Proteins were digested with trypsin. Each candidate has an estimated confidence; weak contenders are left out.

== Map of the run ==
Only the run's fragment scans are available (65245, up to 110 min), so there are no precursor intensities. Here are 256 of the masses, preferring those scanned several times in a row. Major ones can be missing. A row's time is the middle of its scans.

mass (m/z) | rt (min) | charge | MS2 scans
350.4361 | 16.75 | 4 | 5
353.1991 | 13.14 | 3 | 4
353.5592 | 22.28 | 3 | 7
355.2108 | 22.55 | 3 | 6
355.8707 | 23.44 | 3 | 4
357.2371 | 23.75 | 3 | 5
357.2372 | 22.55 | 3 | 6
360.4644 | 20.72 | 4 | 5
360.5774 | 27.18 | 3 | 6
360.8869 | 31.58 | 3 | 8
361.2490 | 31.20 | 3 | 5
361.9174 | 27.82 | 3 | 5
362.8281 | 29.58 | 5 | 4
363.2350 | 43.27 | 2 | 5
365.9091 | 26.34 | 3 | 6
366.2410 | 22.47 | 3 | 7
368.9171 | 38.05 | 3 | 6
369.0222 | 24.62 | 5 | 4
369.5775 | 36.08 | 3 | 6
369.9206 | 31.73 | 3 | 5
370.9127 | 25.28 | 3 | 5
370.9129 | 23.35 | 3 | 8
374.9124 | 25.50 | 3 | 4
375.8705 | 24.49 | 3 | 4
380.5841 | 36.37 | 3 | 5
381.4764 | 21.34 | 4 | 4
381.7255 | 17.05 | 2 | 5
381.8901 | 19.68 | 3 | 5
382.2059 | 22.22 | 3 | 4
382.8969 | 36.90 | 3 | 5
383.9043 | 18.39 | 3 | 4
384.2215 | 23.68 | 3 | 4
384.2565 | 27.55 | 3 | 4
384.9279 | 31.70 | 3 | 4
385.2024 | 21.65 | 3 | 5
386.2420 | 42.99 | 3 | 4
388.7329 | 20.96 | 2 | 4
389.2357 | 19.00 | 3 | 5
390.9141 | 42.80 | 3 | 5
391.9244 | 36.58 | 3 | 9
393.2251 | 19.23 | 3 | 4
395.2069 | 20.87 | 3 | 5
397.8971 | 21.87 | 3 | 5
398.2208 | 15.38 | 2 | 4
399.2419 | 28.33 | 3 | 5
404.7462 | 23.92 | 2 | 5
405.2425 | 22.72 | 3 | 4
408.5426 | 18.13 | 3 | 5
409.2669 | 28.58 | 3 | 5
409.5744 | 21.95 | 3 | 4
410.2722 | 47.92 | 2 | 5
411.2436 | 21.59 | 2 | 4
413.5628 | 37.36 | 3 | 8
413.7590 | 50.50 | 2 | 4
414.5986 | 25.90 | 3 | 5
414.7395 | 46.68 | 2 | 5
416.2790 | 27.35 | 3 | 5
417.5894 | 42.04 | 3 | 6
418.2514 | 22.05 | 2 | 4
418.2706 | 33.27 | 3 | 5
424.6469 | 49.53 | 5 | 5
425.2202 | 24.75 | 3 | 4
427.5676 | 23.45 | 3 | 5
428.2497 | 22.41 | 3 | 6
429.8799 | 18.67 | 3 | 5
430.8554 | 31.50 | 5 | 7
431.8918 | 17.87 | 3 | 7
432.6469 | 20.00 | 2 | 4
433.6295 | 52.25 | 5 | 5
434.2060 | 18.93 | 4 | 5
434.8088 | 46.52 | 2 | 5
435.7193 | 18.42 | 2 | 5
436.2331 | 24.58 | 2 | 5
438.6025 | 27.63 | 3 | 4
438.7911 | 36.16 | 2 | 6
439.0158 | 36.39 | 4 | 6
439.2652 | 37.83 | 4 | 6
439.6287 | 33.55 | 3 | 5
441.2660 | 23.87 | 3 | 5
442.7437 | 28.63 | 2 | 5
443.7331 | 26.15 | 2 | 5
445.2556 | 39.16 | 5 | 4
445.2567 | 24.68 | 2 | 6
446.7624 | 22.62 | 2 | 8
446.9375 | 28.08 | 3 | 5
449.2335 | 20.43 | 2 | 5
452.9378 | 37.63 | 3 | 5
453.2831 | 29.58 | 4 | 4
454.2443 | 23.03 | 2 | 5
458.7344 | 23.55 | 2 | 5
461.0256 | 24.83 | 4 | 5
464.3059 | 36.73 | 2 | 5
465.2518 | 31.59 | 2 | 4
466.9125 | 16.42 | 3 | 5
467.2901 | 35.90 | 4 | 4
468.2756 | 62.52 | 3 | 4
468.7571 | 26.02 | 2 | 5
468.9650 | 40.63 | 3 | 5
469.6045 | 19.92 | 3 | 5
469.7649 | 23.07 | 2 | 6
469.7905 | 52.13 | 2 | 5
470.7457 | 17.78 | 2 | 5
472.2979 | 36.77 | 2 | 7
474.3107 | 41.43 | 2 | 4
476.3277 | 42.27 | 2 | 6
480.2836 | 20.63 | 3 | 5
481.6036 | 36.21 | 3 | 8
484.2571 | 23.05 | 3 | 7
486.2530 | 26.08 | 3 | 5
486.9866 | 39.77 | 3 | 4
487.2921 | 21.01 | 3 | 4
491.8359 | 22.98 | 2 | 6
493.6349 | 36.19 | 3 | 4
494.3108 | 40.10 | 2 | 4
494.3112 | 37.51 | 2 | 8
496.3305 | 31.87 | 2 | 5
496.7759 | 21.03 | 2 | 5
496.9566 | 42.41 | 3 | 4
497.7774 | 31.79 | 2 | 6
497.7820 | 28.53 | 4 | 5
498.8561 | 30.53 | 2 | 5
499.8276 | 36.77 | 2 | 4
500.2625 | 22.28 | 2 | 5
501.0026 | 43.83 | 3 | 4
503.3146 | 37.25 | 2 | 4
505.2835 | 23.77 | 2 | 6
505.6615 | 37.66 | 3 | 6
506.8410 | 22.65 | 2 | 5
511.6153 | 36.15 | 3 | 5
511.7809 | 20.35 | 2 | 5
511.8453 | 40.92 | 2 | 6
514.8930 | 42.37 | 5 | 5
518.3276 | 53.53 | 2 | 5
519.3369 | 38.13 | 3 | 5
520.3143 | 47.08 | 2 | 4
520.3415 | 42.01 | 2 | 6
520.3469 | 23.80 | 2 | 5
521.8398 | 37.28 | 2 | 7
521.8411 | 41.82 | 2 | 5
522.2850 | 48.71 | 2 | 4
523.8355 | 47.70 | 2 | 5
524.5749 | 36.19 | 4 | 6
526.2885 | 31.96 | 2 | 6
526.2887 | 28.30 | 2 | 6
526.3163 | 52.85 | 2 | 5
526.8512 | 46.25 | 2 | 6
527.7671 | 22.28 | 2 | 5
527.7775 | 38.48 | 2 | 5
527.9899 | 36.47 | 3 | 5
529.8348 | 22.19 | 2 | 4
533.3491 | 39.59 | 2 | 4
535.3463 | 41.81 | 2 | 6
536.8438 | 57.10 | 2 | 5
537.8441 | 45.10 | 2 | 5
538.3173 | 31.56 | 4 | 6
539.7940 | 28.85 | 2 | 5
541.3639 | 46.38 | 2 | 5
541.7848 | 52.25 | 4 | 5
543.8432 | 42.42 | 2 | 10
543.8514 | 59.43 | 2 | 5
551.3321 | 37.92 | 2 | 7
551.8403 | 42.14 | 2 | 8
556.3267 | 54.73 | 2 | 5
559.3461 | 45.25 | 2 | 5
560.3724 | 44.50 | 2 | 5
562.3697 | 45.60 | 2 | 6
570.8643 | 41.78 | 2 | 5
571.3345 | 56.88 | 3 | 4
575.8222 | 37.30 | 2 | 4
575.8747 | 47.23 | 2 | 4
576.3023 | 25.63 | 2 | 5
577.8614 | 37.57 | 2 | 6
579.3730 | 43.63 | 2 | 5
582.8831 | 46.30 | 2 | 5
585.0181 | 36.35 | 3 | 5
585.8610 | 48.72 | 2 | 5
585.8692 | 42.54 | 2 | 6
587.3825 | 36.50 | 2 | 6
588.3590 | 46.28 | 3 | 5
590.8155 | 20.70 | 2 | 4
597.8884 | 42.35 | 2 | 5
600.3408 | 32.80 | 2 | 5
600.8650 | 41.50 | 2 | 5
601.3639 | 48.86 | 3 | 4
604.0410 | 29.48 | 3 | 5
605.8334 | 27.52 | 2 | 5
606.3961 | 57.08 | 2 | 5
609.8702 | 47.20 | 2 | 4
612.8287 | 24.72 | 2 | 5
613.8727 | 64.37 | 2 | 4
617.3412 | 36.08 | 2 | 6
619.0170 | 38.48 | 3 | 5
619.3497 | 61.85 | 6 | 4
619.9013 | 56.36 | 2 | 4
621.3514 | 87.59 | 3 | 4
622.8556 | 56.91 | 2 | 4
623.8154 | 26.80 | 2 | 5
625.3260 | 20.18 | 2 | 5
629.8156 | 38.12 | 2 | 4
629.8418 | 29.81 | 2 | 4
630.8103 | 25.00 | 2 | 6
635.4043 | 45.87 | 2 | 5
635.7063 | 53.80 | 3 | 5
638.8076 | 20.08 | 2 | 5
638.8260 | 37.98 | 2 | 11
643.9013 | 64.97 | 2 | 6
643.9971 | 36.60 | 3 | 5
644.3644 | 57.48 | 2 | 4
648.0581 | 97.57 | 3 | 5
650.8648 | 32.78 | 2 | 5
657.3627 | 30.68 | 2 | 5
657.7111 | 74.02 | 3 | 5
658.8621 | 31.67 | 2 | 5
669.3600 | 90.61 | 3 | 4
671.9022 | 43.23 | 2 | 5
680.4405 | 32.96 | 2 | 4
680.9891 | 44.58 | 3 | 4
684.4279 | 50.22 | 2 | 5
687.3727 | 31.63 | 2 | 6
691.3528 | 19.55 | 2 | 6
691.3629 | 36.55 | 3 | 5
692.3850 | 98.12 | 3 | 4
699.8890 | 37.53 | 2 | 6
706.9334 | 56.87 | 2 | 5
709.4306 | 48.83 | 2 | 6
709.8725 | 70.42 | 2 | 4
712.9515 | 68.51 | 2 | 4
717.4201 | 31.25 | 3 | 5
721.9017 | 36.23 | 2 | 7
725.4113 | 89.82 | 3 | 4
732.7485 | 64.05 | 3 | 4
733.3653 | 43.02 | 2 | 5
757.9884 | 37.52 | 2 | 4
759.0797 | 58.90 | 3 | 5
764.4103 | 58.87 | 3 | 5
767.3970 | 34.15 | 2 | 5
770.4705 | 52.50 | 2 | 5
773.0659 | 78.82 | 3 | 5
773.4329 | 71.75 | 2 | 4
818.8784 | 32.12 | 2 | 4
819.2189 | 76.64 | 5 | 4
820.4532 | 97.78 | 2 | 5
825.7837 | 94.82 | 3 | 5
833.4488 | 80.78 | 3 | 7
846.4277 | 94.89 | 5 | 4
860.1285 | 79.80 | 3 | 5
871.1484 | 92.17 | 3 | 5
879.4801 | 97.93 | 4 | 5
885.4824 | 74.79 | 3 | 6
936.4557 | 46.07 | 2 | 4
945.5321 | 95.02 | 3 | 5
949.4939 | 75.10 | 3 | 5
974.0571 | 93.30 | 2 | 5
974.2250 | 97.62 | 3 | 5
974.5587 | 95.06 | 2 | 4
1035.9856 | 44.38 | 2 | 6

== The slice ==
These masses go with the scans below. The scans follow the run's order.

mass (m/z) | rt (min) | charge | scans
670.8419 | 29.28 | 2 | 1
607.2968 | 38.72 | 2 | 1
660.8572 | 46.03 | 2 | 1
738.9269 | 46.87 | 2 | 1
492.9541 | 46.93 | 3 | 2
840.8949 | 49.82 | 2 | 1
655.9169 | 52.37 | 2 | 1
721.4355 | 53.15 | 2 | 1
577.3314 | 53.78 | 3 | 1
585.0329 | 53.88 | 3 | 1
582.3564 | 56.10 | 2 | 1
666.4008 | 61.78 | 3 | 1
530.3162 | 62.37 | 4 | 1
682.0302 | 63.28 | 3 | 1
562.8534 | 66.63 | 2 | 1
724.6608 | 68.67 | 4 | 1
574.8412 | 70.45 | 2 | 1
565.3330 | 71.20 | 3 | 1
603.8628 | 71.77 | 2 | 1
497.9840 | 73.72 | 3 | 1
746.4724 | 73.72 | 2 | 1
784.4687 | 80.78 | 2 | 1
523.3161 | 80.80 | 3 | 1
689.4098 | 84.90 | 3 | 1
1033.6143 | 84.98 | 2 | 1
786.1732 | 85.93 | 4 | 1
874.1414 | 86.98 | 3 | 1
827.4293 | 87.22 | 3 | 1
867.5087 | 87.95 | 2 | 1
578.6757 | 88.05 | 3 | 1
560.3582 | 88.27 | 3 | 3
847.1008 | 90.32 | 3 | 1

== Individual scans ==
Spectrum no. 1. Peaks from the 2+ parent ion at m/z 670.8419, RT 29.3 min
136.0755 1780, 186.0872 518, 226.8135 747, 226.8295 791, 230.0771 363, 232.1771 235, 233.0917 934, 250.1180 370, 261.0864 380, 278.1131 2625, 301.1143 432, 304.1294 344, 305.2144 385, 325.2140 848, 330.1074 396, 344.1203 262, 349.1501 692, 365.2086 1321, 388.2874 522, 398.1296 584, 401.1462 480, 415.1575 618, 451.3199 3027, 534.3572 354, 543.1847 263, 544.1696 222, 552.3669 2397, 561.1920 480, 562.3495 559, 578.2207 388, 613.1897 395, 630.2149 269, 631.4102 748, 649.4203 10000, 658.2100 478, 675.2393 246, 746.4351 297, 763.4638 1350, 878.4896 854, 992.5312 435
ID: YNANDNPTK[+304.2071]
Estimated confidence: secure
Runners-up: -
Fragment assignments: 136.0755 is immonium Y, 186.0872 is internal NA, 230.0771 is internal ND, 250.1180 is a2+, 261.0864 is b2-NH3+, 278.1131 is b2+, 301.1143 is internal AND, 305.2144 is whole tag, 344.1203 is internal NDN, 349.1501 is b3+, 415.1575 is internal NAND, 451.3199 is y1+, 534.3572 is y2-H2O+, 552.3669 is y2+, 561.1920 is b5-NH3+, 578.2207 is b5+, 631.4102 is y3-H2O+, 649.4203 is y3+, 675.2393 is b6-NH3+, 746.4351 is y4-NH3+, 763.4638 is y4+, 878.4896 is y5+, 992.5312 is y6+

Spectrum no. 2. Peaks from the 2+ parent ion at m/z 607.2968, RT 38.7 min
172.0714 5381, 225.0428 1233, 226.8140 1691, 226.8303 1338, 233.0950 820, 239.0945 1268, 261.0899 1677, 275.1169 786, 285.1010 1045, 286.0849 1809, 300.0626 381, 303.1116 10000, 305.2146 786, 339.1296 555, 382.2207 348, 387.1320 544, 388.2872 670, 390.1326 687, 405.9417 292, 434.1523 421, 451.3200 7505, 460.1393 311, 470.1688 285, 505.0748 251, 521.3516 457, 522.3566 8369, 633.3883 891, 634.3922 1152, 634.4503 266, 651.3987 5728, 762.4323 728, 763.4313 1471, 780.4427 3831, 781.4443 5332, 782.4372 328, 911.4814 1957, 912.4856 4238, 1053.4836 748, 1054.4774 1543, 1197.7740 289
ID: NGMMEEAK[+304.2071]
Estimated confidence: secure
Runners-up: -
Fragment assignments: 172.0714 is b2+, 233.0950 is internal ME-CO, 261.0899 is internal ME, 275.1169 is a3+, 285.1010 is b3-H2O+, 286.0849 is b3-NH3+, 303.1116 is b3+, 305.2146 is whole tag, 390.1326 is internal MEE, 434.1523 is b4+, 451.3200 is y1+, 522.3566 is y2+, 633.3883 is y3-H2O+, 651.3987 is y3+, 762.4323 is y4-H2O+, 780.4427 is y4+, 911.4814 is y5+

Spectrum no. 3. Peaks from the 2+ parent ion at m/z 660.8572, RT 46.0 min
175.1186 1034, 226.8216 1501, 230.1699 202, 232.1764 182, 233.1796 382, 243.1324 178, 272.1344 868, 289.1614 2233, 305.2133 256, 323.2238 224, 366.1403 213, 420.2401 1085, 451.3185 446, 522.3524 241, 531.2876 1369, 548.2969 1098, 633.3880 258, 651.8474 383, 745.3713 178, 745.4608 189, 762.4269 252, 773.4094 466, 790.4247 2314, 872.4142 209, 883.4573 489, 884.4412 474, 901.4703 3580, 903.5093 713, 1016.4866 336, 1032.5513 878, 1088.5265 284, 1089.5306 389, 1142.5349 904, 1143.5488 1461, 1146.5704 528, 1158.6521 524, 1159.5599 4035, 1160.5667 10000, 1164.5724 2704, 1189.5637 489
ID: [+304.2071]-DQLELENR
Estimated confidence: secure
Runners-up: -
Fragment assignments: 175.1186 is y1+, 272.1344 is y2-NH3+, 289.1614 is y2+, 305.2133 is whole tag, 420.2401 is b1+, 531.2876 is y4+, 548.2969 is b2+, 633.3880 is a3+, 651.8474 is p-H2O++, 762.4269 is a4+, 773.4094 is y6+, 790.4247 is b4+, 883.4573 is y7-H2O+, 884.4412 is y7-NH3+, 901.4703 is y7+, 903.5093 is b5+, 1032.5513 is b6+

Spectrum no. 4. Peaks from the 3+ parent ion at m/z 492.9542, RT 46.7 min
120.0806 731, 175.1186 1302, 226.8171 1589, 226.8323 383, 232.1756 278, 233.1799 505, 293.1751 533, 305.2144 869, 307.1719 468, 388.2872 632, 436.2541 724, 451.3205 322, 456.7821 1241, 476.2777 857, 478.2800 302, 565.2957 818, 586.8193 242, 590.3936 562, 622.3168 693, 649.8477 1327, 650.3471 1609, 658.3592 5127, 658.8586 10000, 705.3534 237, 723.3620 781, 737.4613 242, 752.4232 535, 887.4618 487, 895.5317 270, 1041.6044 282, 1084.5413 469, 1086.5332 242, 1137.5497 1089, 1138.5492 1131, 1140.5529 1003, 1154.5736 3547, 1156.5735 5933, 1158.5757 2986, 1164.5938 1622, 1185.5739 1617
ID: [+304.2071]-MEGTFK[+304.2071]R
Estimated confidence: probable
Runners-up: -
Fragment assignments: 120.0806 is immonium F, 175.1186 is y1+, 305.2144 is whole tag, 436.2541 is b1+, 456.7821 is y5++, 565.2957 is b2+, 590.3936 is y2-NH3+, 622.3168 is b3+, 705.3534 is b4-H2O+, 723.3620 is b4+, 737.4613 is y3-NH3+, 895.5317 is y5-NH3+, 1041.6044 is y6+

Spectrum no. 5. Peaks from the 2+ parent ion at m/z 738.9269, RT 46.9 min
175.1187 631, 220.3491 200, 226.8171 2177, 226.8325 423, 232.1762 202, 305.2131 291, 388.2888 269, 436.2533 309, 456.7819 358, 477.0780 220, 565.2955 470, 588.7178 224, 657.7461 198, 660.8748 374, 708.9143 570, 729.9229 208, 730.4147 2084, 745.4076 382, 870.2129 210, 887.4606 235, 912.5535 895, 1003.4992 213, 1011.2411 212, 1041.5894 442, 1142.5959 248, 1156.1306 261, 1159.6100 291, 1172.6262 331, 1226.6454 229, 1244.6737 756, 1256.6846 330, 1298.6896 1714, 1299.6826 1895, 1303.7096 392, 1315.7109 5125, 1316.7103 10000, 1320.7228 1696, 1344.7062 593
The same neutral mass as scan 4, in a different charge state and at about the same time. Recurring here: that scan's b1+, b2+, y1+, y5++ and y6+.
ID: [+304.2071]-MEGTFK[+304.2071]R
Estimated confidence: probable
Runners-up: -
Fragment assignments: 175.1187 is y1+, 305.2131 is whole tag, 436.2533 is b1+, 456.7819 is y5++, 565.2955 is b2+, 729.9229 is p-H2O++, 730.4147 is p-NH3++, 912.5535 is y5+, 1041.5894 is y6+

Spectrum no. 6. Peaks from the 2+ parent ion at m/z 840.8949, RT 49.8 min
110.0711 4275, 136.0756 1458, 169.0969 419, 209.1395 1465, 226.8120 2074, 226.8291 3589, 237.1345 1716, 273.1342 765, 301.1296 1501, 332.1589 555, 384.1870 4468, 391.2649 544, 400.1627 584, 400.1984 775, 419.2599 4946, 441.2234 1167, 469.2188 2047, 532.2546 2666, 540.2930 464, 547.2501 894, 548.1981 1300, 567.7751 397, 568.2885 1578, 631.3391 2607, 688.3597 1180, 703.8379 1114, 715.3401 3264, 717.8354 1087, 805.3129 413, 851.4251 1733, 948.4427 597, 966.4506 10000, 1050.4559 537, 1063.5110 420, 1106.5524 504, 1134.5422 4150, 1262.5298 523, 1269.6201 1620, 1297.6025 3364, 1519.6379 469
ID: [+304.2071]-NPDGYDPAYHVE
Estimated confidence: secure
Runners-up: -
Fragment assignments: 110.0711 is immonium H, 136.0756 is immonium Y, 169.0969 is internal PA, 209.1395 is internal HV-CO, 237.1345 is internal HV, 273.1342 is internal YH-CO, 301.1296 is internal YH, 332.1589 is internal PAY, 384.1870 is y3+, 391.2649 is a1+, 400.1984 is internal YHV, 419.2599 is b1+, 469.2188 is internal PAYH, 547.2501 is y4+, 548.1981 is internal PDGYD, 568.2885 is internal PAYHV, 631.3391 is b3+, 688.3597 is b4+, 715.3401 is y6+, 717.8354 is b10++, 851.4251 is b5+, 948.4427 is b6-H2O+, 966.4506 is b6+, 1050.4559 is y9+, 1063.5110 is b7+, 1106.5524 is a8+, 1134.5422 is b8+, 1262.5298 is y11+, 1297.6025 is b9+

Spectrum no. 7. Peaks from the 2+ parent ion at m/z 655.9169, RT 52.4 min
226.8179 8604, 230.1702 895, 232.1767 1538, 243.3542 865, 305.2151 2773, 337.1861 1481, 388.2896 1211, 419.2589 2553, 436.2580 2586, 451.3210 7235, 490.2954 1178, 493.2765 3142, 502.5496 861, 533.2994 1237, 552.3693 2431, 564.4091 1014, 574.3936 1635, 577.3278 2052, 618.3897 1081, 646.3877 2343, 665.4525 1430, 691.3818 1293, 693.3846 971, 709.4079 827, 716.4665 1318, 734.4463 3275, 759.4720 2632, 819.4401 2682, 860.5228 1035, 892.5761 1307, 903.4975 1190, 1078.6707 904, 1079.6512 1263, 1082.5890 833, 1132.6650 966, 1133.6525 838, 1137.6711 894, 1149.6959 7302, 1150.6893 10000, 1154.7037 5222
ID: [+304.2071]-NGGLITK[+304.2071]
Estimated confidence: probable
Runners-up: -
Fragment assignments: 305.2151 is whole tag, 419.2589 is b1+, 451.3210 is y1+, 533.2994 is b3+, 552.3693 is y2+, 618.3897 is a4+, 646.3877 is b4+, 665.4525 is y3+, 759.4720 is b5+, 860.5228 is b6+, 892.5761 is y6+

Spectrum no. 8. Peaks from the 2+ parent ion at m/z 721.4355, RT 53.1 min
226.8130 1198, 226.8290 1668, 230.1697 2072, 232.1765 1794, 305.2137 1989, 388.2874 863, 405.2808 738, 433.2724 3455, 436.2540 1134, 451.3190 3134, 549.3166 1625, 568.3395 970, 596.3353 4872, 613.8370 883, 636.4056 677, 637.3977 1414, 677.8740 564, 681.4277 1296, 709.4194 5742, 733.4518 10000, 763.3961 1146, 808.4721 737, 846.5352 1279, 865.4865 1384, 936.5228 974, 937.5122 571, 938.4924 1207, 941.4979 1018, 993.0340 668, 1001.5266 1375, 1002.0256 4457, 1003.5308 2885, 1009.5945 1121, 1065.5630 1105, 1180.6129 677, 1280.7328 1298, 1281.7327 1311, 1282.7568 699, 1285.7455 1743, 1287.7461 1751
ID: [+304.2071]-QYLPGGAK[+304.2071]
Estimated confidence: secure
Runners-up: -
Fragment assignments: 305.2137 is whole tag, 405.2808 is a1+, 433.2724 is b1+, 451.3190 is y1+, 568.3395 is a2+, 596.3353 is b2+, 681.4277 is a3+, 709.4194 is b3+, 733.4518 is y5+, 846.5352 is y6+, 1009.5945 is y7+

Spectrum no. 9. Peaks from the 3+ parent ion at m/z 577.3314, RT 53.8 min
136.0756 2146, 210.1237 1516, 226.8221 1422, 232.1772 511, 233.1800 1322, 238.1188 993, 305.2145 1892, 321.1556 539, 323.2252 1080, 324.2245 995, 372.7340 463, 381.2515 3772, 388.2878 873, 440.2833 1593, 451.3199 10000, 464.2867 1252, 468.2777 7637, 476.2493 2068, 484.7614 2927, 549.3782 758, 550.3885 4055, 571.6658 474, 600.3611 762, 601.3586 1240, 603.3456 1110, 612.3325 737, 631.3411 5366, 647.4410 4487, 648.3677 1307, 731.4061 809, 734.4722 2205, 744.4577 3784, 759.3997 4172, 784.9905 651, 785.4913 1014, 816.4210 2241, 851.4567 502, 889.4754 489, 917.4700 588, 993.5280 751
ID: [+304.2071]-YYQGT[-18.0106]PSPVK[+304.2071]
Estimated confidence: uncertain
Runners-up: [+304.2071]-YYQGTPS[-18.0106]PVK[+304.2071] [outside chance]
Fragment assignments (best match): 136.0756 is immonium Y, 238.1188 is internal GT[-18.0106]P, 305.2145 is whole tag, 324.2245 is y3++, 440.2833 is a1+, 451.3199 is y1+, 468.2777 is b1+, 550.3885 is y2+, 603.3456 is a2+, 631.3411 is b2+, 647.4410 is y3+, 731.4061 is a3+, 734.4722 is y4+, 759.3997 is b3+, 816.4210 is b4+

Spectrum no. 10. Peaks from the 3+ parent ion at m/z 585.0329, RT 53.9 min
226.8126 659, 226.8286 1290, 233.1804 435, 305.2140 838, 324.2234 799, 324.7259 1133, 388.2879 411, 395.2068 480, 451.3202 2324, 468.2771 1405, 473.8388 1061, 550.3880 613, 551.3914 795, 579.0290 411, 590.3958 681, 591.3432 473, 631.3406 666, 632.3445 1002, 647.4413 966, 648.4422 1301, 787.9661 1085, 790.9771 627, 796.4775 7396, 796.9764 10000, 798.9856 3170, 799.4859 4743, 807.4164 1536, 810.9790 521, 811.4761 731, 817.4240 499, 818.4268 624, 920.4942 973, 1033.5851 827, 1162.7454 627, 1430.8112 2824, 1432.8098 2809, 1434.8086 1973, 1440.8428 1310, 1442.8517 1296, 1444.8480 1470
ID: [+304.2071]-GTQSELLIK[+304.2071]R
Estimated confidence: probable
Runners-up: -
Fragment assignments: 305.2140 is whole tag, 473.8388 is y5++, 579.0290 is p-H2O+++, 590.3958 is y2-NH3+, 591.3432 is b3+, 807.4164 is b5+, 920.4942 is b6+, 1033.5851 is b7+, 1162.7454 is y7+

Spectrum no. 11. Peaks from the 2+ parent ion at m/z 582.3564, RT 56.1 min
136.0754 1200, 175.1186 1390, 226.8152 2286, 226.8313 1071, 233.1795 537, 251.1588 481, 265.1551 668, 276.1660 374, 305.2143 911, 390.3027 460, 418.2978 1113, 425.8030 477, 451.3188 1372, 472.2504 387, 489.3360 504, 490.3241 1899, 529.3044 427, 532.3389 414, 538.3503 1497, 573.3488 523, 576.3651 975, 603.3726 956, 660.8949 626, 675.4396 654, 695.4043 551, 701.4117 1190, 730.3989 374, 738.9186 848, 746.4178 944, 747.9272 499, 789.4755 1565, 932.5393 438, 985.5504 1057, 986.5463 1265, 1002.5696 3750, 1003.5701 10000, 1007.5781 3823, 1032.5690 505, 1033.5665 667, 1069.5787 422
ID: [+304.2071]-LASVNLSR
Estimated confidence: secure
Runners-up: -
Fragment assignments: 175.1186 is y1+, 305.2143 is whole tag, 390.3027 is a1+, 418.2978 is b1+, 472.2504 is y4-NH3+, 489.3360 is b2+, 573.3488 is p-H2O++, 576.3651 is b3+, 675.4396 is b4+, 746.4178 is y7+, 789.4755 is b5+

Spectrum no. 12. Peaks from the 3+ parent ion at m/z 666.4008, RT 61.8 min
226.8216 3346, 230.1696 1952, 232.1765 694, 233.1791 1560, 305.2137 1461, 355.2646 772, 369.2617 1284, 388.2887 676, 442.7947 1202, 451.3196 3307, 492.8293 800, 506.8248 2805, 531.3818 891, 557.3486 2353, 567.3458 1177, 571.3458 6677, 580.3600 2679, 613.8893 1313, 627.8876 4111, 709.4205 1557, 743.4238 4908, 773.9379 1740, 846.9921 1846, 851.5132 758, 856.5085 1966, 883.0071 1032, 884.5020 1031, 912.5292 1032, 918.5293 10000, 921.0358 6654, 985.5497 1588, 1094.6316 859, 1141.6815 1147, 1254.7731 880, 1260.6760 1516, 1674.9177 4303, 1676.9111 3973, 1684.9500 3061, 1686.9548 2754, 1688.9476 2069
ID: [+304.2071]-K[+304.2071]FQEIYEK[+304.2071]
Estimated confidence: secure
Runners-up: -
Fragment assignments: 305.2137 is whole tag, 369.2617 is b1++, 442.7947 is b2++, 451.3196 is y1+, 506.8248 is b3++, 571.3458 is b4++, 580.3600 is y2+, 627.8876 is b5++, 709.4205 is b6++, 743.4238 is y3+, 773.9379 is b7++, 856.5085 is y4+, 985.5497 is y5+, 1141.6815 is b4+, 1254.7731 is b5+, 1260.6760 is y7+

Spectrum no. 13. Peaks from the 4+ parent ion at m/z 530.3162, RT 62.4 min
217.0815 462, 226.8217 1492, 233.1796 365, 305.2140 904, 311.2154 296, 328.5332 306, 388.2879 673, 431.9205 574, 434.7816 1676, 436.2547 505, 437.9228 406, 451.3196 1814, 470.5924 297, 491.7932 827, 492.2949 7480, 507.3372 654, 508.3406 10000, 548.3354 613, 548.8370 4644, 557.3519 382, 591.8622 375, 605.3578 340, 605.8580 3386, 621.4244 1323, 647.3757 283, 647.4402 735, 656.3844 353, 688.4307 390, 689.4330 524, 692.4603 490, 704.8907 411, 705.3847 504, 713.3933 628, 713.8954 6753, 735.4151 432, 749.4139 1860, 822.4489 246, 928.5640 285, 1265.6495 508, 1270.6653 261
ID: [+304.2071]-MK[+304.2071]DLNTDALGK[+304.2071]
Estimated confidence: secure
Runners-up: -
Fragment assignments: 217.0815 is internal TD, 305.2140 is whole tag, 311.2154 is y3++, 434.7816 is b2++, 436.2547 is b1+, 451.3196 is y1+, 492.2949 is b3++, 508.3406 is y2+, 548.3354 is internal K[+304.2071]D, 548.8370 is b4++, 605.8580 is b5++, 621.4244 is y3+, 647.3757 is b6-H2O++, 656.3844 is b6++, 692.4603 is y4+, 704.8907 is b7-H2O++, 705.3847 is b7-NH3++, 713.8954 is b7++, 749.4139 is b8++

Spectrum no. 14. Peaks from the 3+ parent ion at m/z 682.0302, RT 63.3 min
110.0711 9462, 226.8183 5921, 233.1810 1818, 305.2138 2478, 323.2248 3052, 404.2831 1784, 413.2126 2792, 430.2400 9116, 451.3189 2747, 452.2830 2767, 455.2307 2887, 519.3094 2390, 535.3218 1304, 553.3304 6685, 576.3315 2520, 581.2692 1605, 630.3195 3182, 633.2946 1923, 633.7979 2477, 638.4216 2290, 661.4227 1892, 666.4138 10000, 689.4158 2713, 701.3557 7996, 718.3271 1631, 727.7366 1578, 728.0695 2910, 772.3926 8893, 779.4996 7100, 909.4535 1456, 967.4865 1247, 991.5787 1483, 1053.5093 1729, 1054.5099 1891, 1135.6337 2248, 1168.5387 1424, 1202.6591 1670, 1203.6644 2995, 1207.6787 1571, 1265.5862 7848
ID: [+304.2071]-FTIIPDSGHAAAEPGTR
Estimated confidence: secure
Runners-up: -
Fragment assignments: 110.0711 is immonium H, 305.2138 is whole tag, 413.2126 is y4-NH3+, 430.2400 is y4+, 452.2830 is b1+, 455.2307 is y9++, 535.3218 is b2-H2O+, 553.3304 is b2+, 630.3195 is y6+, 633.2946 is y13++, 633.7979 is y13++ 13C, 638.4216 is a3+, 666.4138 is b3+, 701.3557 is y7+, 772.3926 is y8+, 779.4996 is b4+, 909.4535 is y9+, 991.5787 is b6+, 1053.5093 is y11+, 1054.5099 is y11+ 13C, 1135.6337 is b8+, 1168.5387 is y12+, 1265.5862 is y13+

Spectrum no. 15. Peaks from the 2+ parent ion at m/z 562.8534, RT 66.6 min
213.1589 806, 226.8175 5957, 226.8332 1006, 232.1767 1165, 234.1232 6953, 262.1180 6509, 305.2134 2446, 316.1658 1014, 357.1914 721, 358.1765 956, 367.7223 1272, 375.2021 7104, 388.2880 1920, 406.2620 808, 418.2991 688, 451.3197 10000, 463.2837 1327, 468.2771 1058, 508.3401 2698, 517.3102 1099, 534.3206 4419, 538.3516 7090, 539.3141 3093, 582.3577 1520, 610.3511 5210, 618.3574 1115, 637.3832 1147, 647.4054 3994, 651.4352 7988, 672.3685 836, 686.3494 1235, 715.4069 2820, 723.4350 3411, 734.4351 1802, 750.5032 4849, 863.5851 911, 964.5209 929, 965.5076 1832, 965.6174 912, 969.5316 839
ID: NFIVLSK[+304.2071]
Estimated confidence: secure
Runners-up: -
Fragment assignments: 213.1589 is internal IV, 234.1232 is a2+, 262.1180 is b2+, 305.2134 is whole tag, 357.1914 is b3-H2O+, 358.1765 is b3-NH3+, 375.2021 is b3+, 451.3197 is y1+, 538.3516 is y2+, 651.4352 is y3+, 750.5032 is y4+, 863.5851 is y5+

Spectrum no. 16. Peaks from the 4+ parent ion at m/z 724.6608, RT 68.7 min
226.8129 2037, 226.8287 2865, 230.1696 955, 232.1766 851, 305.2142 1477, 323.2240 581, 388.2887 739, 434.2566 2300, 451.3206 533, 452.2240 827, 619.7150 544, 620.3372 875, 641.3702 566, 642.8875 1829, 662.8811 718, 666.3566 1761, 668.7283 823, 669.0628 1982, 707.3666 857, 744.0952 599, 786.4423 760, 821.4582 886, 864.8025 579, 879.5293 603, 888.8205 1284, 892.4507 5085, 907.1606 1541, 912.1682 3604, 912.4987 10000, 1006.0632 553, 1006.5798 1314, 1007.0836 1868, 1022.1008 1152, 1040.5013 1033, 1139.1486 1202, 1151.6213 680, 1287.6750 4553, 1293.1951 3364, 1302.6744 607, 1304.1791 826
ID: [+304.2071]-EWSFGEVK[+304.2071]K[+304.2071]PETINYR
Estimated confidence: secure
Runners-up: -
Fragment assignments: 305.2142 is whole tag, 434.2566 is b1+, 452.2240 is y3+, 620.3372 is b2+, 662.8811 is y8++, 666.3566 is y5+, 668.7283 is b9+++, 707.3666 is b3+, 744.0952 is b11+++, 786.4423 is b8++, 821.4582 is y15+++, 892.4507 is y7+, 1040.5013 is b6+

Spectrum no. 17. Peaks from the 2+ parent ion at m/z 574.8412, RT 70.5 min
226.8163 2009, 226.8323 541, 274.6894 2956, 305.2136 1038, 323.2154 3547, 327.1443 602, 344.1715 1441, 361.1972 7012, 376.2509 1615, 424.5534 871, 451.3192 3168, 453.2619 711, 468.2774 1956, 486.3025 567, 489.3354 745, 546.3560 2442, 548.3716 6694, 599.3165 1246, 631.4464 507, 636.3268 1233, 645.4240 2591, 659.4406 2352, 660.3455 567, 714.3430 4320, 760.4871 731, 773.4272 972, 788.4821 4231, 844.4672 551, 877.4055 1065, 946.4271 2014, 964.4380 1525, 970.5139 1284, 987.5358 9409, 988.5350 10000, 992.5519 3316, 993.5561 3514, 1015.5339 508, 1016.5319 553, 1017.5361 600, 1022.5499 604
ID: [+304.2071]-ALGLEWR
Estimated confidence: secure
Runners-up: -
Fragment assignments: 305.2136 is whole tag, 344.1715 is y2-NH3+, 361.1972 is y2+, 376.2509 is b1+, 489.3354 is b2+, 546.3560 is b3+, 631.4464 is a4+, 659.4406 is b4+, 660.3455 is y5+, 760.4871 is a5+, 773.4272 is y6+, 788.4821 is b5+
Likely also present: [+304.2071]-YMDYSLPPK[+304.2071]/3 at m/z 574.65, with 451.3192 is y1+, 548.3716 is y2+, 599.3165 is b2+, 645.4240 is y3+, 714.3430 is b3+, 877.4055 is b4+, 964.4380 is b5+

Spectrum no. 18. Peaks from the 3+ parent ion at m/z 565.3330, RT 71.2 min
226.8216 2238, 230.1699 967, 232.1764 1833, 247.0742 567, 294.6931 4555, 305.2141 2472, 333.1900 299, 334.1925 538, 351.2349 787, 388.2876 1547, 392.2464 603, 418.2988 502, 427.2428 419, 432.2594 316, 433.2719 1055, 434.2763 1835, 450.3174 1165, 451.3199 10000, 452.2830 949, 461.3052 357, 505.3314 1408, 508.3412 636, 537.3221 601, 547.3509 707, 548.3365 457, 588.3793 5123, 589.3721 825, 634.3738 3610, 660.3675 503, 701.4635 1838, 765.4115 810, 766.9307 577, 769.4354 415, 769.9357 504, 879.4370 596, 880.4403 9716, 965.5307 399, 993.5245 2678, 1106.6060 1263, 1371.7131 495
ID: [+304.2071]-SLEMDILHK[+304.2071]
Estimated confidence: secure
Runners-up: -
Fragment assignments: 247.0742 is internal MD, 294.6931 is y2++, 305.2141 is whole tag, 351.2349 is y3++, 392.2464 is b1+, 451.3199 is y1+, 505.3314 is b2+, 588.3793 is y2+, 634.3738 is b3+, 701.4635 is y3+, 765.4115 is b4+, 880.4403 is b5+, 965.5307 is a6+, 993.5245 is b6+, 1106.6060 is b7+

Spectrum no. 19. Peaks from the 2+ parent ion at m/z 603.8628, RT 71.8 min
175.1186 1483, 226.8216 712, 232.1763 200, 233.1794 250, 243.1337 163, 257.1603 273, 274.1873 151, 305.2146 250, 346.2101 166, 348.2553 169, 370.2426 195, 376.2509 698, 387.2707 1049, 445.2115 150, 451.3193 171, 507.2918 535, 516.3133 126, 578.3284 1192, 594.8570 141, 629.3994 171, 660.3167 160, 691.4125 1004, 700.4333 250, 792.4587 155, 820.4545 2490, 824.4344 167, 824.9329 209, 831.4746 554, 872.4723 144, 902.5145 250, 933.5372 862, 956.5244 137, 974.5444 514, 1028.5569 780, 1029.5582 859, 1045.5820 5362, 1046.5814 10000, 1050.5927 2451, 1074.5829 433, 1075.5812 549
ID: [+304.2071]-AMALELVR
Estimated confidence: secure
Runners-up: -
Fragment assignments: 175.1186 is y1+, 257.1603 is y2-NH3+, 274.1873 is y2+, 305.2146 is whole tag, 348.2553 is a1+, 370.2426 is y3-NH3+, 376.2509 is b1+, 387.2707 is y3+, 445.2115 is internal MALE, 507.2918 is b2+, 516.3133 is y4+, 578.3284 is b3+, 594.8570 is p-H2O++, 629.3994 is y5+, 691.4125 is b4+, 700.4333 is y6+, 792.4587 is a5+, 820.4545 is b5+, 831.4746 is y7+, 933.5372 is b6+

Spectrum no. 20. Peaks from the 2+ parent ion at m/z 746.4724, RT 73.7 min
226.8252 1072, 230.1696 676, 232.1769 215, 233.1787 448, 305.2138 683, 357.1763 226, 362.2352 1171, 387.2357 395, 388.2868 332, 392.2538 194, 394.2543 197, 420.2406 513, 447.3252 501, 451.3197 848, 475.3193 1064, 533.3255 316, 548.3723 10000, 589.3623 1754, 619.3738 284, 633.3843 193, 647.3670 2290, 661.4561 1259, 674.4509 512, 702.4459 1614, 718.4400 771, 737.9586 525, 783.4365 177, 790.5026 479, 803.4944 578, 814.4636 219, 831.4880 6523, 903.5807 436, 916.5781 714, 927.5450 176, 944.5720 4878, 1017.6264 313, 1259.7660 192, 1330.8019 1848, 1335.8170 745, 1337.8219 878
ID: [+304.2071]-GINLEIPK[+304.2071]
Estimated confidence: secure
Runners-up: -
Fragment assignments: 305.2138 is whole tag, 357.1763 is internal NLE, 362.2352 is b1+, 387.2357 is y4-NH3++, 447.3252 is a2+, 451.3197 is y1+, 475.3193 is b2+, 548.3723 is y2+, 589.3623 is b3+, 661.4561 is y3+, 674.4509 is a4+, 702.4459 is b4+, 737.9586 is p-NH3++, 790.5026 is y4+, 803.4944 is a5+, 814.4636 is b5-NH3+, 831.4880 is b5+, 903.5807 is y5+, 916.5781 is a6+, 927.5450 is b6-NH3+, 944.5720 is b6+, 1017.6264 is y6+

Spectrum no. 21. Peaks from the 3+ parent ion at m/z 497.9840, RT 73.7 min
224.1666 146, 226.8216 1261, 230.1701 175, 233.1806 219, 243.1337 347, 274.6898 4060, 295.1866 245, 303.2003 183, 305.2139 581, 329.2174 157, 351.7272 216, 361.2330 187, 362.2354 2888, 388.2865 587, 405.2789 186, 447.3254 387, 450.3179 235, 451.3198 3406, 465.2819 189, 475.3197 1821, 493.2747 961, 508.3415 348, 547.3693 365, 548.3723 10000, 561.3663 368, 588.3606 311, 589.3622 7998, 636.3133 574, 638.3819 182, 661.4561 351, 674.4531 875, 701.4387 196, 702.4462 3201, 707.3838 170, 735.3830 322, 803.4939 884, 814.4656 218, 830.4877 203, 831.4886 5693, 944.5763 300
Same neutral mass as scan 20, at another charge and at about the same time. The peaks in common include scan 20's b2+, b3+, b4+, b5+, b6+, y1+, y2+ and y3+.
ID: [+304.2071]-GINLEIPK[+304.2071]
Estimated confidence: secure
Runners-up: -
Fragment assignments: 243.1337 is internal LE, 274.6898 is y2++, 305.2139 is whole tag, 362.2354 is b1+, 447.3254 is a2+, 451.3198 is y1+, 475.3197 is b2+, 548.3723 is y2+, 561.3663 is a3+, 589.3622 is b3+, 661.4561 is y3+, 674.4531 is a4+, 702.4462 is b4+, 803.4939 is a5+, 814.4656 is b5-NH3+, 831.4886 is b5+, 944.5763 is b6+

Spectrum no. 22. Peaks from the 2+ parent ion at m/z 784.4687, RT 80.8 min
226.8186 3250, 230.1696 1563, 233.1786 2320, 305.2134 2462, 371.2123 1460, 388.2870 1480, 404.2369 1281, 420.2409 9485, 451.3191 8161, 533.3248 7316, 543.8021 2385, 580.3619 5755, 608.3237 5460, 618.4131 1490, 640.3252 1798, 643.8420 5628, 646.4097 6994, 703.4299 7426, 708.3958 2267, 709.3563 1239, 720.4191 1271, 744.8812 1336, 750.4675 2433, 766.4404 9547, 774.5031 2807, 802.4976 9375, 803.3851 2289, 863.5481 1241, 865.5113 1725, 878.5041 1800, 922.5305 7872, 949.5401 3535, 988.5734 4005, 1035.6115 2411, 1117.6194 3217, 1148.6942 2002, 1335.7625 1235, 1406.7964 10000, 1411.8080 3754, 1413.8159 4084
ID: [+304.2071]-DLIGVWEK[+304.2071]
Estimated confidence: secure
Runners-up: -
Fragment assignments: 305.2134 is whole tag, 420.2409 is b1+, 451.3191 is y1+, 533.3248 is b2+, 580.3619 is y2+, 618.4131 is a3+, 646.4097 is b3+, 703.4299 is b4+, 766.4404 is y3+, 774.5031 is a5+, 802.4976 is b5+, 865.5113 is y4+, 922.5305 is y5+, 988.5734 is b6+, 1035.6115 is y6+, 1117.6194 is b7+, 1148.6942 is y7+
Likely also present: [+304.2071]-AFGQVAAHEAMALGIEK[+304.2071]/3 at m/z 784.44, with 708.3958 is b4+, 750.4675 is y4+, 863.5481 is y5+, 878.5041 is b6+, 949.5401 is b7+

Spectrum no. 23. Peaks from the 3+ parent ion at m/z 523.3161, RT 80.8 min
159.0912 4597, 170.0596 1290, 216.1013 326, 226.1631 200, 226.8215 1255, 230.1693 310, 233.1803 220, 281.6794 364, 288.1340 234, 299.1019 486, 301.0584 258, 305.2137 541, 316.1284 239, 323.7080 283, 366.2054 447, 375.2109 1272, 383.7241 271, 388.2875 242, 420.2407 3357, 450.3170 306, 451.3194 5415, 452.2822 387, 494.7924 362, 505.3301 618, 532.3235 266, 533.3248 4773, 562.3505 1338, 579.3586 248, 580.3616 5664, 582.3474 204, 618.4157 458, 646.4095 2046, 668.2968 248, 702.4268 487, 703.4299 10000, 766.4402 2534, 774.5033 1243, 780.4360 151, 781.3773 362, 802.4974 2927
The same neutral mass as scan 22, in a different charge state and at about the same time. Shared peaks include that scan's b1+, b2+, b3+, b4+, b5+, y1+, y2+ and y3+.
ID: [+304.2071]-DLIGVWEK[+304.2071]
Estimated confidence: secure
Runners-up: -
Fragment assignments: 159.0912 is immonium W, 226.1631 is y1++, 281.6794 is y2-H2O++, 288.1340 is internal WE-CO, 305.2137 is whole tag, 316.1284 is internal WE, 375.2109 is y3-NH3++, 383.7241 is y3++, 420.2407 is b1+, 451.3194 is y1+, 505.3301 is a2+, 533.3248 is b2+, 562.3505 is y2-H2O+, 580.3616 is y2+, 618.4157 is a3+, 646.4095 is b3+, 703.4299 is b4+, 766.4402 is y3+, 774.5033 is a5+, 802.4974 is b5+

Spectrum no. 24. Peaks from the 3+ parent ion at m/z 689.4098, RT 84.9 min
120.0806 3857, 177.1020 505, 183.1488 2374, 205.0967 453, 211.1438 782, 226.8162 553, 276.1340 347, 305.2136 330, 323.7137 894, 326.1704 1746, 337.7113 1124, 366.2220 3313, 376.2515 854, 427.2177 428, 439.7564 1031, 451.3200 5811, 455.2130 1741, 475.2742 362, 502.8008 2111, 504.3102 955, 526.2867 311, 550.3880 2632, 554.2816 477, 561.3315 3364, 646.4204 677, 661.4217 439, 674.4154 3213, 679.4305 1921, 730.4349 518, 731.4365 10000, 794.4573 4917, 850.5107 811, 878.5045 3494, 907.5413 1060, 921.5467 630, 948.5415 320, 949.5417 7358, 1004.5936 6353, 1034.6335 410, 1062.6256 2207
ID: [+304.2071]-AQGIGFAIPIDEVK[+304.2071]
Estimated confidence: secure
Runners-up: -
Fragment assignments: 120.0806 is immonium F, 177.1020 is internal GF-CO, 183.1488 is internal IP-CO, 205.0967 is internal GF, 211.1438 is internal IP, 276.1340 is internal GFA, 305.2136 is whole tag, 326.1704 is internal PID, 376.2515 is b1+, 451.3200 is y1+, 455.2130 is internal PIDE, 502.8008 is y6++, 504.3102 is b2+, 550.3880 is y2+, 554.2816 is internal PIDEV, 561.3315 is b3+, 646.4204 is a4+, 661.4217 is y3-H2O+, 674.4154 is b4+, 679.4305 is y3+, 731.4365 is b5+, 794.4573 is y4+, 850.5107 is a6+, 878.5045 is b6+, 907.5413 is y5+, 921.5467 is a7+, 949.5417 is b7+, 1004.5936 is y6+, 1034.6335 is a8+, 1062.6256 is b8+

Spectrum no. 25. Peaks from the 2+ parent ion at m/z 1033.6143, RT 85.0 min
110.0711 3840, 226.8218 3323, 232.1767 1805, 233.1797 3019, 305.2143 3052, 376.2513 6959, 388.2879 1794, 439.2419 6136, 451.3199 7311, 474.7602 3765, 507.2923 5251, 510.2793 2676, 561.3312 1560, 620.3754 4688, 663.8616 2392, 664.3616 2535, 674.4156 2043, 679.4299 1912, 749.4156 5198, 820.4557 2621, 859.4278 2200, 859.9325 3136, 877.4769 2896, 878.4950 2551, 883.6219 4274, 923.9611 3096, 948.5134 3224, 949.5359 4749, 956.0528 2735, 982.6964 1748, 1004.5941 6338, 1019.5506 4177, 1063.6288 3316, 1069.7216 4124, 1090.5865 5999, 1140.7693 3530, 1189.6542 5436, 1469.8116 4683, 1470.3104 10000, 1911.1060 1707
The same neutral mass as scan 24, in a different charge state and at about the same time. Recurring here: that scan's b1+, b3+, b4+, b7+, y1+, y3+ and y6+.
ID: [+304.2071]-AQGIGFAIPIDEVK[+304.2071]
Estimated confidence: secure
Runners-up: -
Fragment assignments: 305.2143 is whole tag, 376.2513 is b1+, 451.3199 is y1+, 561.3312 is b3+, 674.4156 is b4+, 679.4299 is y3+, 949.5359 is b7+, 1004.5941 is y6+
Likely also present: [+304.2071]-AMIEAGAAAVHFEDQLASVK[+304.2071]K[+304.2071]/3 at m/z 1033.59, with 507.2923 is b2+, 620.3754 is b3+, 749.4156 is b4+, 820.4557 is b5+, 877.4769 is b6+, 883.6219 is y2+, 948.5134 is b7+, 982.6964 is y3+, 1019.5506 is b8+, 1069.7216 is y4+, 1090.5865 is b9+, 1189.6542 is b10+

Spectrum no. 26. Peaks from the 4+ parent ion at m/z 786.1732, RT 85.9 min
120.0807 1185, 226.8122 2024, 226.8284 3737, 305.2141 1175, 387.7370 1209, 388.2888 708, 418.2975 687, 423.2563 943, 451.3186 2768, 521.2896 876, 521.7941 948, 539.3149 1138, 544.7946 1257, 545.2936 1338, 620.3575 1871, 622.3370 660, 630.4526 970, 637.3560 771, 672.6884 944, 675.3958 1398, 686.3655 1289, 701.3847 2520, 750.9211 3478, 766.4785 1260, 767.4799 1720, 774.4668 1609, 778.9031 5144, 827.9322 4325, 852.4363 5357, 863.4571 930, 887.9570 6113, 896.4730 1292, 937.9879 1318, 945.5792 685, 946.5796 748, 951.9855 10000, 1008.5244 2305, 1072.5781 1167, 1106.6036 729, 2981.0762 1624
ID: [+304.2071]-ELAGVAGC[+57.0215]AVAIAPPEMYIDMAK[+304.2071]R
Estimated confidence: probable
Runners-up: -
Fragment assignments: 226.8284 is y3+++, 305.2141 is whole tag, 637.3560 is y14+++, 675.3958 is b4+, 774.4668 is b5+, 827.9322 is y11++, 863.4571 is y12++

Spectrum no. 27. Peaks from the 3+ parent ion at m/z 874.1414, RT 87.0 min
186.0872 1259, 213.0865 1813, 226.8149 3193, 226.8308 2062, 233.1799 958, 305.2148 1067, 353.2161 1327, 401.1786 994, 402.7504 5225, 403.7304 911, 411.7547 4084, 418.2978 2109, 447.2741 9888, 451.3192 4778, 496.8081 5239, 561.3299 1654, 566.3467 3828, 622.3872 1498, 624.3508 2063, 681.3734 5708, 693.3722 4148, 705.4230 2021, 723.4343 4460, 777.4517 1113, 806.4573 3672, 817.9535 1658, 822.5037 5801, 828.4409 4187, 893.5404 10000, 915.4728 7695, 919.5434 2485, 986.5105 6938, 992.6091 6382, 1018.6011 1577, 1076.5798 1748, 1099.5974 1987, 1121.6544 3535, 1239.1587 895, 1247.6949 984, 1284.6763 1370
ID: [+304.2071]-LGFTVAVESGAGQLASFDDK[+304.2071]
Estimated confidence: secure
Runners-up: -
Fragment assignments: 186.0872 is internal GQ, 305.2148 is whole tag, 418.2978 is b1+, 451.3192 is y1+, 566.3467 is y2+, 622.3872 is b3+, 681.3734 is y3+, 705.4230 is b4-H2O+, 723.4343 is b4+, 822.5037 is b5+, 828.4409 is y4+, 893.5404 is b6+, 915.4728 is y5+, 986.5105 is y6+, 992.6091 is b7+, 1099.5974 is y7+, 1121.6544 is b8+, 1247.6949 is b10-H2O+, 1284.6763 is y9+

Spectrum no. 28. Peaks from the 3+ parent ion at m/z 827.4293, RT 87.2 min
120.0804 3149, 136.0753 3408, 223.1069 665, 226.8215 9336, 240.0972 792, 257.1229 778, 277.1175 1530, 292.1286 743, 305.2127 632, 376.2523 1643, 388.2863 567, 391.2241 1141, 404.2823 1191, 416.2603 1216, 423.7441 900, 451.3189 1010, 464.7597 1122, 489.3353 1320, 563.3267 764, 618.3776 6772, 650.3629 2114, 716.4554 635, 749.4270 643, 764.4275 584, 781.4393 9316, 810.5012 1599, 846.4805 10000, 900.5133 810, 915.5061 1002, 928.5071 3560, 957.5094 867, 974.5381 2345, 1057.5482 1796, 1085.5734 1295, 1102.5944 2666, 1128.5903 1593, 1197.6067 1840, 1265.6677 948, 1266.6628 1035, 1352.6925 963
ID: [+304.2071]-ALEYFEASYQQPVSFAGLR
Estimated confidence: secure
Runners-up: -
Fragment assignments: 120.0804 is immonium F, 136.0753 is immonium Y, 257.1229 is internal QQ, 277.1175 is internal FE, 292.1286 is internal YQ, 305.2127 is whole tag, 376.2523 is b1+, 416.2603 is y4+, 423.7441 is y8++, 489.3353 is b2+, 563.3267 is y5+, 618.3776 is b3+, 650.3629 is y6+, 749.4270 is y7+, 781.4393 is b4+, 846.4805 is y8+, 900.5133 is a5+, 928.5071 is b5+, 957.5094 is y9-NH3+, 974.5381 is y9+, 1057.5482 is b6+, 1085.5734 is y10-NH3+, 1102.5944 is y10+, 1128.5903 is b7+, 1197.6067 is b8-H2O+, 1265.6677 is y11+, 1266.6628 is y11+ 13C, 1352.6925 is y12+

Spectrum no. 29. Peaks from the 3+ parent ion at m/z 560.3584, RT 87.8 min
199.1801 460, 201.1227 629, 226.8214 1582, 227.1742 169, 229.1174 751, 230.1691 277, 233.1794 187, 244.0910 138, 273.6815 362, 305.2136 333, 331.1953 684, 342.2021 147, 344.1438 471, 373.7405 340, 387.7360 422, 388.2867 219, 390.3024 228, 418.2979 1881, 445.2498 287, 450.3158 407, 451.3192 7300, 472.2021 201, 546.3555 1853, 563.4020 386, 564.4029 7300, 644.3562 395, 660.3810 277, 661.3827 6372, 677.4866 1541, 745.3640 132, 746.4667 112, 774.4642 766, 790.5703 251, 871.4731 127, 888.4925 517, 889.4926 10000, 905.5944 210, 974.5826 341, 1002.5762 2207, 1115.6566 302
ID: [+304.2071]-LQDIDLLIK[+304.2071]
Estimated confidence: secure
Runners-up: -
Fragment assignments: 199.1801 is internal LL-CO, 201.1227 is internal DI-CO, 227.1742 is internal LL, 229.1174 is internal DI, 244.0910 is internal QD, 305.2136 is whole tag, 342.2021 is internal IDL, 344.1438 is internal DID, 390.3024 is a1+, 418.2979 is b1+, 451.3192 is y1+, 472.2021 is internal QDID, 546.3555 is b2+, 564.4029 is y2+, 644.3562 is b3-NH3+, 661.3827 is b3+, 677.4866 is y3+, 746.4667 is a4+, 774.4642 is b4+, 790.5703 is y4+, 889.4926 is b5+, 905.5944 is y5+, 974.5826 is a6+, 1002.5762 is b6+, 1115.6566 is b7+

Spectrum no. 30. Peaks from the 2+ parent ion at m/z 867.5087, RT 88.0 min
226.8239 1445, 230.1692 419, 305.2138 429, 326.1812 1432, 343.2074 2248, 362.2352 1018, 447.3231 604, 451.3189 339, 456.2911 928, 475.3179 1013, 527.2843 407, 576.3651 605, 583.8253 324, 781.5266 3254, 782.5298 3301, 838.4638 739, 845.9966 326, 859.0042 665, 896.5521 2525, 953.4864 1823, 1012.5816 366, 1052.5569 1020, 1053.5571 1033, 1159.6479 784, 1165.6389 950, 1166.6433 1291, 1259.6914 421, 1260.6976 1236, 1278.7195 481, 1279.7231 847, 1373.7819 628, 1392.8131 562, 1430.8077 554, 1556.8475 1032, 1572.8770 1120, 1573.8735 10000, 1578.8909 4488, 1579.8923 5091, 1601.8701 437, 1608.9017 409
ID: [+304.2071]-GLTFDDVLIIPAR
Estimated confidence: secure
Runners-up: -
Fragment assignments: 305.2138 is whole tag, 326.1812 is y3-NH3+, 343.2074 is y3+, 362.2352 is b1+, 447.3231 is a2+, 456.2911 is y4+, 475.3179 is b2+, 576.3651 is b3+, 781.5266 is y7+, 782.5298 is y7+ 13C, 838.4638 is b5+, 896.5521 is y8+, 953.4864 is b6+, 1052.5569 is b7+, 1053.5571 is b7+ 13C, 1165.6389 is b8+, 1166.6433 is b8+ 13C, 1259.6914 is y11+, 1278.7195 is b9+

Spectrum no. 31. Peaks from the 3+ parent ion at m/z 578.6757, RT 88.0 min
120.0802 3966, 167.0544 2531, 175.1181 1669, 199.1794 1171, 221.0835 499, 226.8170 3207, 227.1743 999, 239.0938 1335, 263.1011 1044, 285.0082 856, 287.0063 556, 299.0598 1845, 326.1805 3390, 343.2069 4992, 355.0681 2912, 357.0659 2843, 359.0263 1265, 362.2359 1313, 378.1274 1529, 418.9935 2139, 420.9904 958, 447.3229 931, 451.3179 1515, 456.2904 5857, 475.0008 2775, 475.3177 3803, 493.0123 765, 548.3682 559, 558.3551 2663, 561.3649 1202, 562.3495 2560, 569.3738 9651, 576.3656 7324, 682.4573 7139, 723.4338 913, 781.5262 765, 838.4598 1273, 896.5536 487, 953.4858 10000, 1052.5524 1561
Same neutral mass as scan 30, in a different charge state and at about the same time. The peaks in common include that scan's b3+, b5+, b6+, b7+, y3+, y4+, y7+ and y8+.
ID: [+304.2071]-GLTFDDVLIIPAR
Estimated confidence: secure
Runners-up: -
Fragment assignments: 120.0802 is immonium F, 175.1181 is y1+, 199.1794 is internal LI-CO, 227.1743 is internal LI, 263.1011 is internal FD, 326.1805 is y3-NH3+, 343.2069 is y3+, 362.2359 is b1+, 378.1274 is internal FDD, 447.3229 is a2+, 456.2904 is y4+, 475.3177 is b2+, 548.3682 is a3+, 558.3551 is b3-H2O+, 569.3738 is y5+, 576.3656 is b3+, 682.4573 is y6+, 723.4338 is b4+, 781.5262 is y7+, 838.4598 is b5+, 896.5536 is y8+, 953.4858 is b6+, 1052.5524 is b7+

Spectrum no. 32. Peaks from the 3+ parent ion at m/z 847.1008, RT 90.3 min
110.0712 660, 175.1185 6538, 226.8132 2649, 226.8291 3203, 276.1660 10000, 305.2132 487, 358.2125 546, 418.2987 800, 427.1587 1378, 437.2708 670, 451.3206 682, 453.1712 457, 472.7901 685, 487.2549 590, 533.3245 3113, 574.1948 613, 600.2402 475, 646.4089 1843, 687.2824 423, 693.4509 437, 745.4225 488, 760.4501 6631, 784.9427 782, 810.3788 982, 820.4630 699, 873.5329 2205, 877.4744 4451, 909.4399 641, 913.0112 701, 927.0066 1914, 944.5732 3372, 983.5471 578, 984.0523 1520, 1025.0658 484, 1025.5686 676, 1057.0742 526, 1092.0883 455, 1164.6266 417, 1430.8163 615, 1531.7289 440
ID: [+304.2071]-IDINIAPLFEHADVLM[+15.9949]C[+47.9847]TR
Estimated confidence: probable
Runners-up: -
Fragment assignments: 110.0712 is immonium H, 175.1185 is y1+, 276.1660 is y2+, 305.2132 is whole tag, 358.2125 is internal PLF, 418.2987 is b1+, 427.1587 is y3+, 453.1712 is internal EHAD, 487.2549 is internal PLFE, 533.3245 is b2+, 574.1948 is y4+, 646.4089 is b3+, 687.2824 is y5+, 760.4501 is b4+, 873.5329 is b5+, 877.4744 is b13++, 927.0066 is b14++, 944.5732 is b6+, 983.5471 is b15++, 1057.0742 is b16++, 1430.8163 is b10+

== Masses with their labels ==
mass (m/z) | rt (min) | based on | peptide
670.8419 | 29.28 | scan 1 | YNANDNPTK[+304.2071]
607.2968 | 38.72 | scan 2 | NGMMEEAK[+304.2071]
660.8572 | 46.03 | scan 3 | [+304.2071]-DQLELENR
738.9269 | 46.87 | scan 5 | [+304.2071]-MEGTFK[+304.2071]R
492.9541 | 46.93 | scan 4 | [+304.2071]-MEGTFK[+304.2071]R
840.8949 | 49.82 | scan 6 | [+304.2071]-NPDGYDPAYHVE
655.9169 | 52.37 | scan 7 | [+304.2071]-NGGLITK[+304.2071]
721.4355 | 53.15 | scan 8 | [+304.2071]-QYLPGGAK[+304.2071]
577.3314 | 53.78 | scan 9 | [+304.2071]-YYQGT[-18.0106]PSPVK[+304.2071] (only a guess)
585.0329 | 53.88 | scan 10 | [+304.2071]-GTQSELLIK[+304.2071]R
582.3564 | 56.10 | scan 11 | [+304.2071]-LASVNLSR
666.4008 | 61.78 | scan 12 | [+304.2071]-K[+304.2071]FQEIYEK[+304.2071]
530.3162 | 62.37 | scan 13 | [+304.2071]-MK[+304.2071]DLNTDALGK[+304.2071]
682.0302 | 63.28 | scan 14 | [+304.2071]-FTIIPDSGHAAAEPGTR
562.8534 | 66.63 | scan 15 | NFIVLSK[+304.2071]
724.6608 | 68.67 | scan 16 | [+304.2071]-EWSFGEVK[+304.2071]K[+304.2071]PETINYR
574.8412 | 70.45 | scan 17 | [+304.2071]-ALGLEWR
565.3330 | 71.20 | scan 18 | [+304.2071]-SLEMDILHK[+304.2071]
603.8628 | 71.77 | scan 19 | [+304.2071]-AMALELVR
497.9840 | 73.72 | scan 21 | [+304.2071]-GINLEIPK[+304.2071]
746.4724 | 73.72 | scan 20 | [+304.2071]-GINLEIPK[+304.2071]
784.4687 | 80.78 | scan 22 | [+304.2071]-DLIGVWEK[+304.2071]
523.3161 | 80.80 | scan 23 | [+304.2071]-DLIGVWEK[+304.2071]
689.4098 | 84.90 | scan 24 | [+304.2071]-AQGIGFAIPIDEVK[+304.2071]
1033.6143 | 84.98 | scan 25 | [+304.2071]-AQGIGFAIPIDEVK[+304.2071]
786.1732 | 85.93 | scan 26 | [+304.2071]-ELAGVAGC[+57.0215]AVAIAPPEMYIDMAK[+304.2071]R
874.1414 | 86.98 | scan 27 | [+304.2071]-LGFTVAVESGAGQLASFDDK[+304.2071]
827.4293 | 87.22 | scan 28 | [+304.2071]-ALEYFEASYQQPVSFAGLR
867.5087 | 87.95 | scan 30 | [+304.2071]-GLTFDDVLIIPAR
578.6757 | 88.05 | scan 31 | [+304.2071]-GLTFDDVLIIPAR
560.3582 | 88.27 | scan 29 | [+304.2071]-LQDIDLLIK[+304.2071]
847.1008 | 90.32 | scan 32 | [+304.2071]-IDINIAPLFEHADVLM[+15.9949]C[+47.9847]TR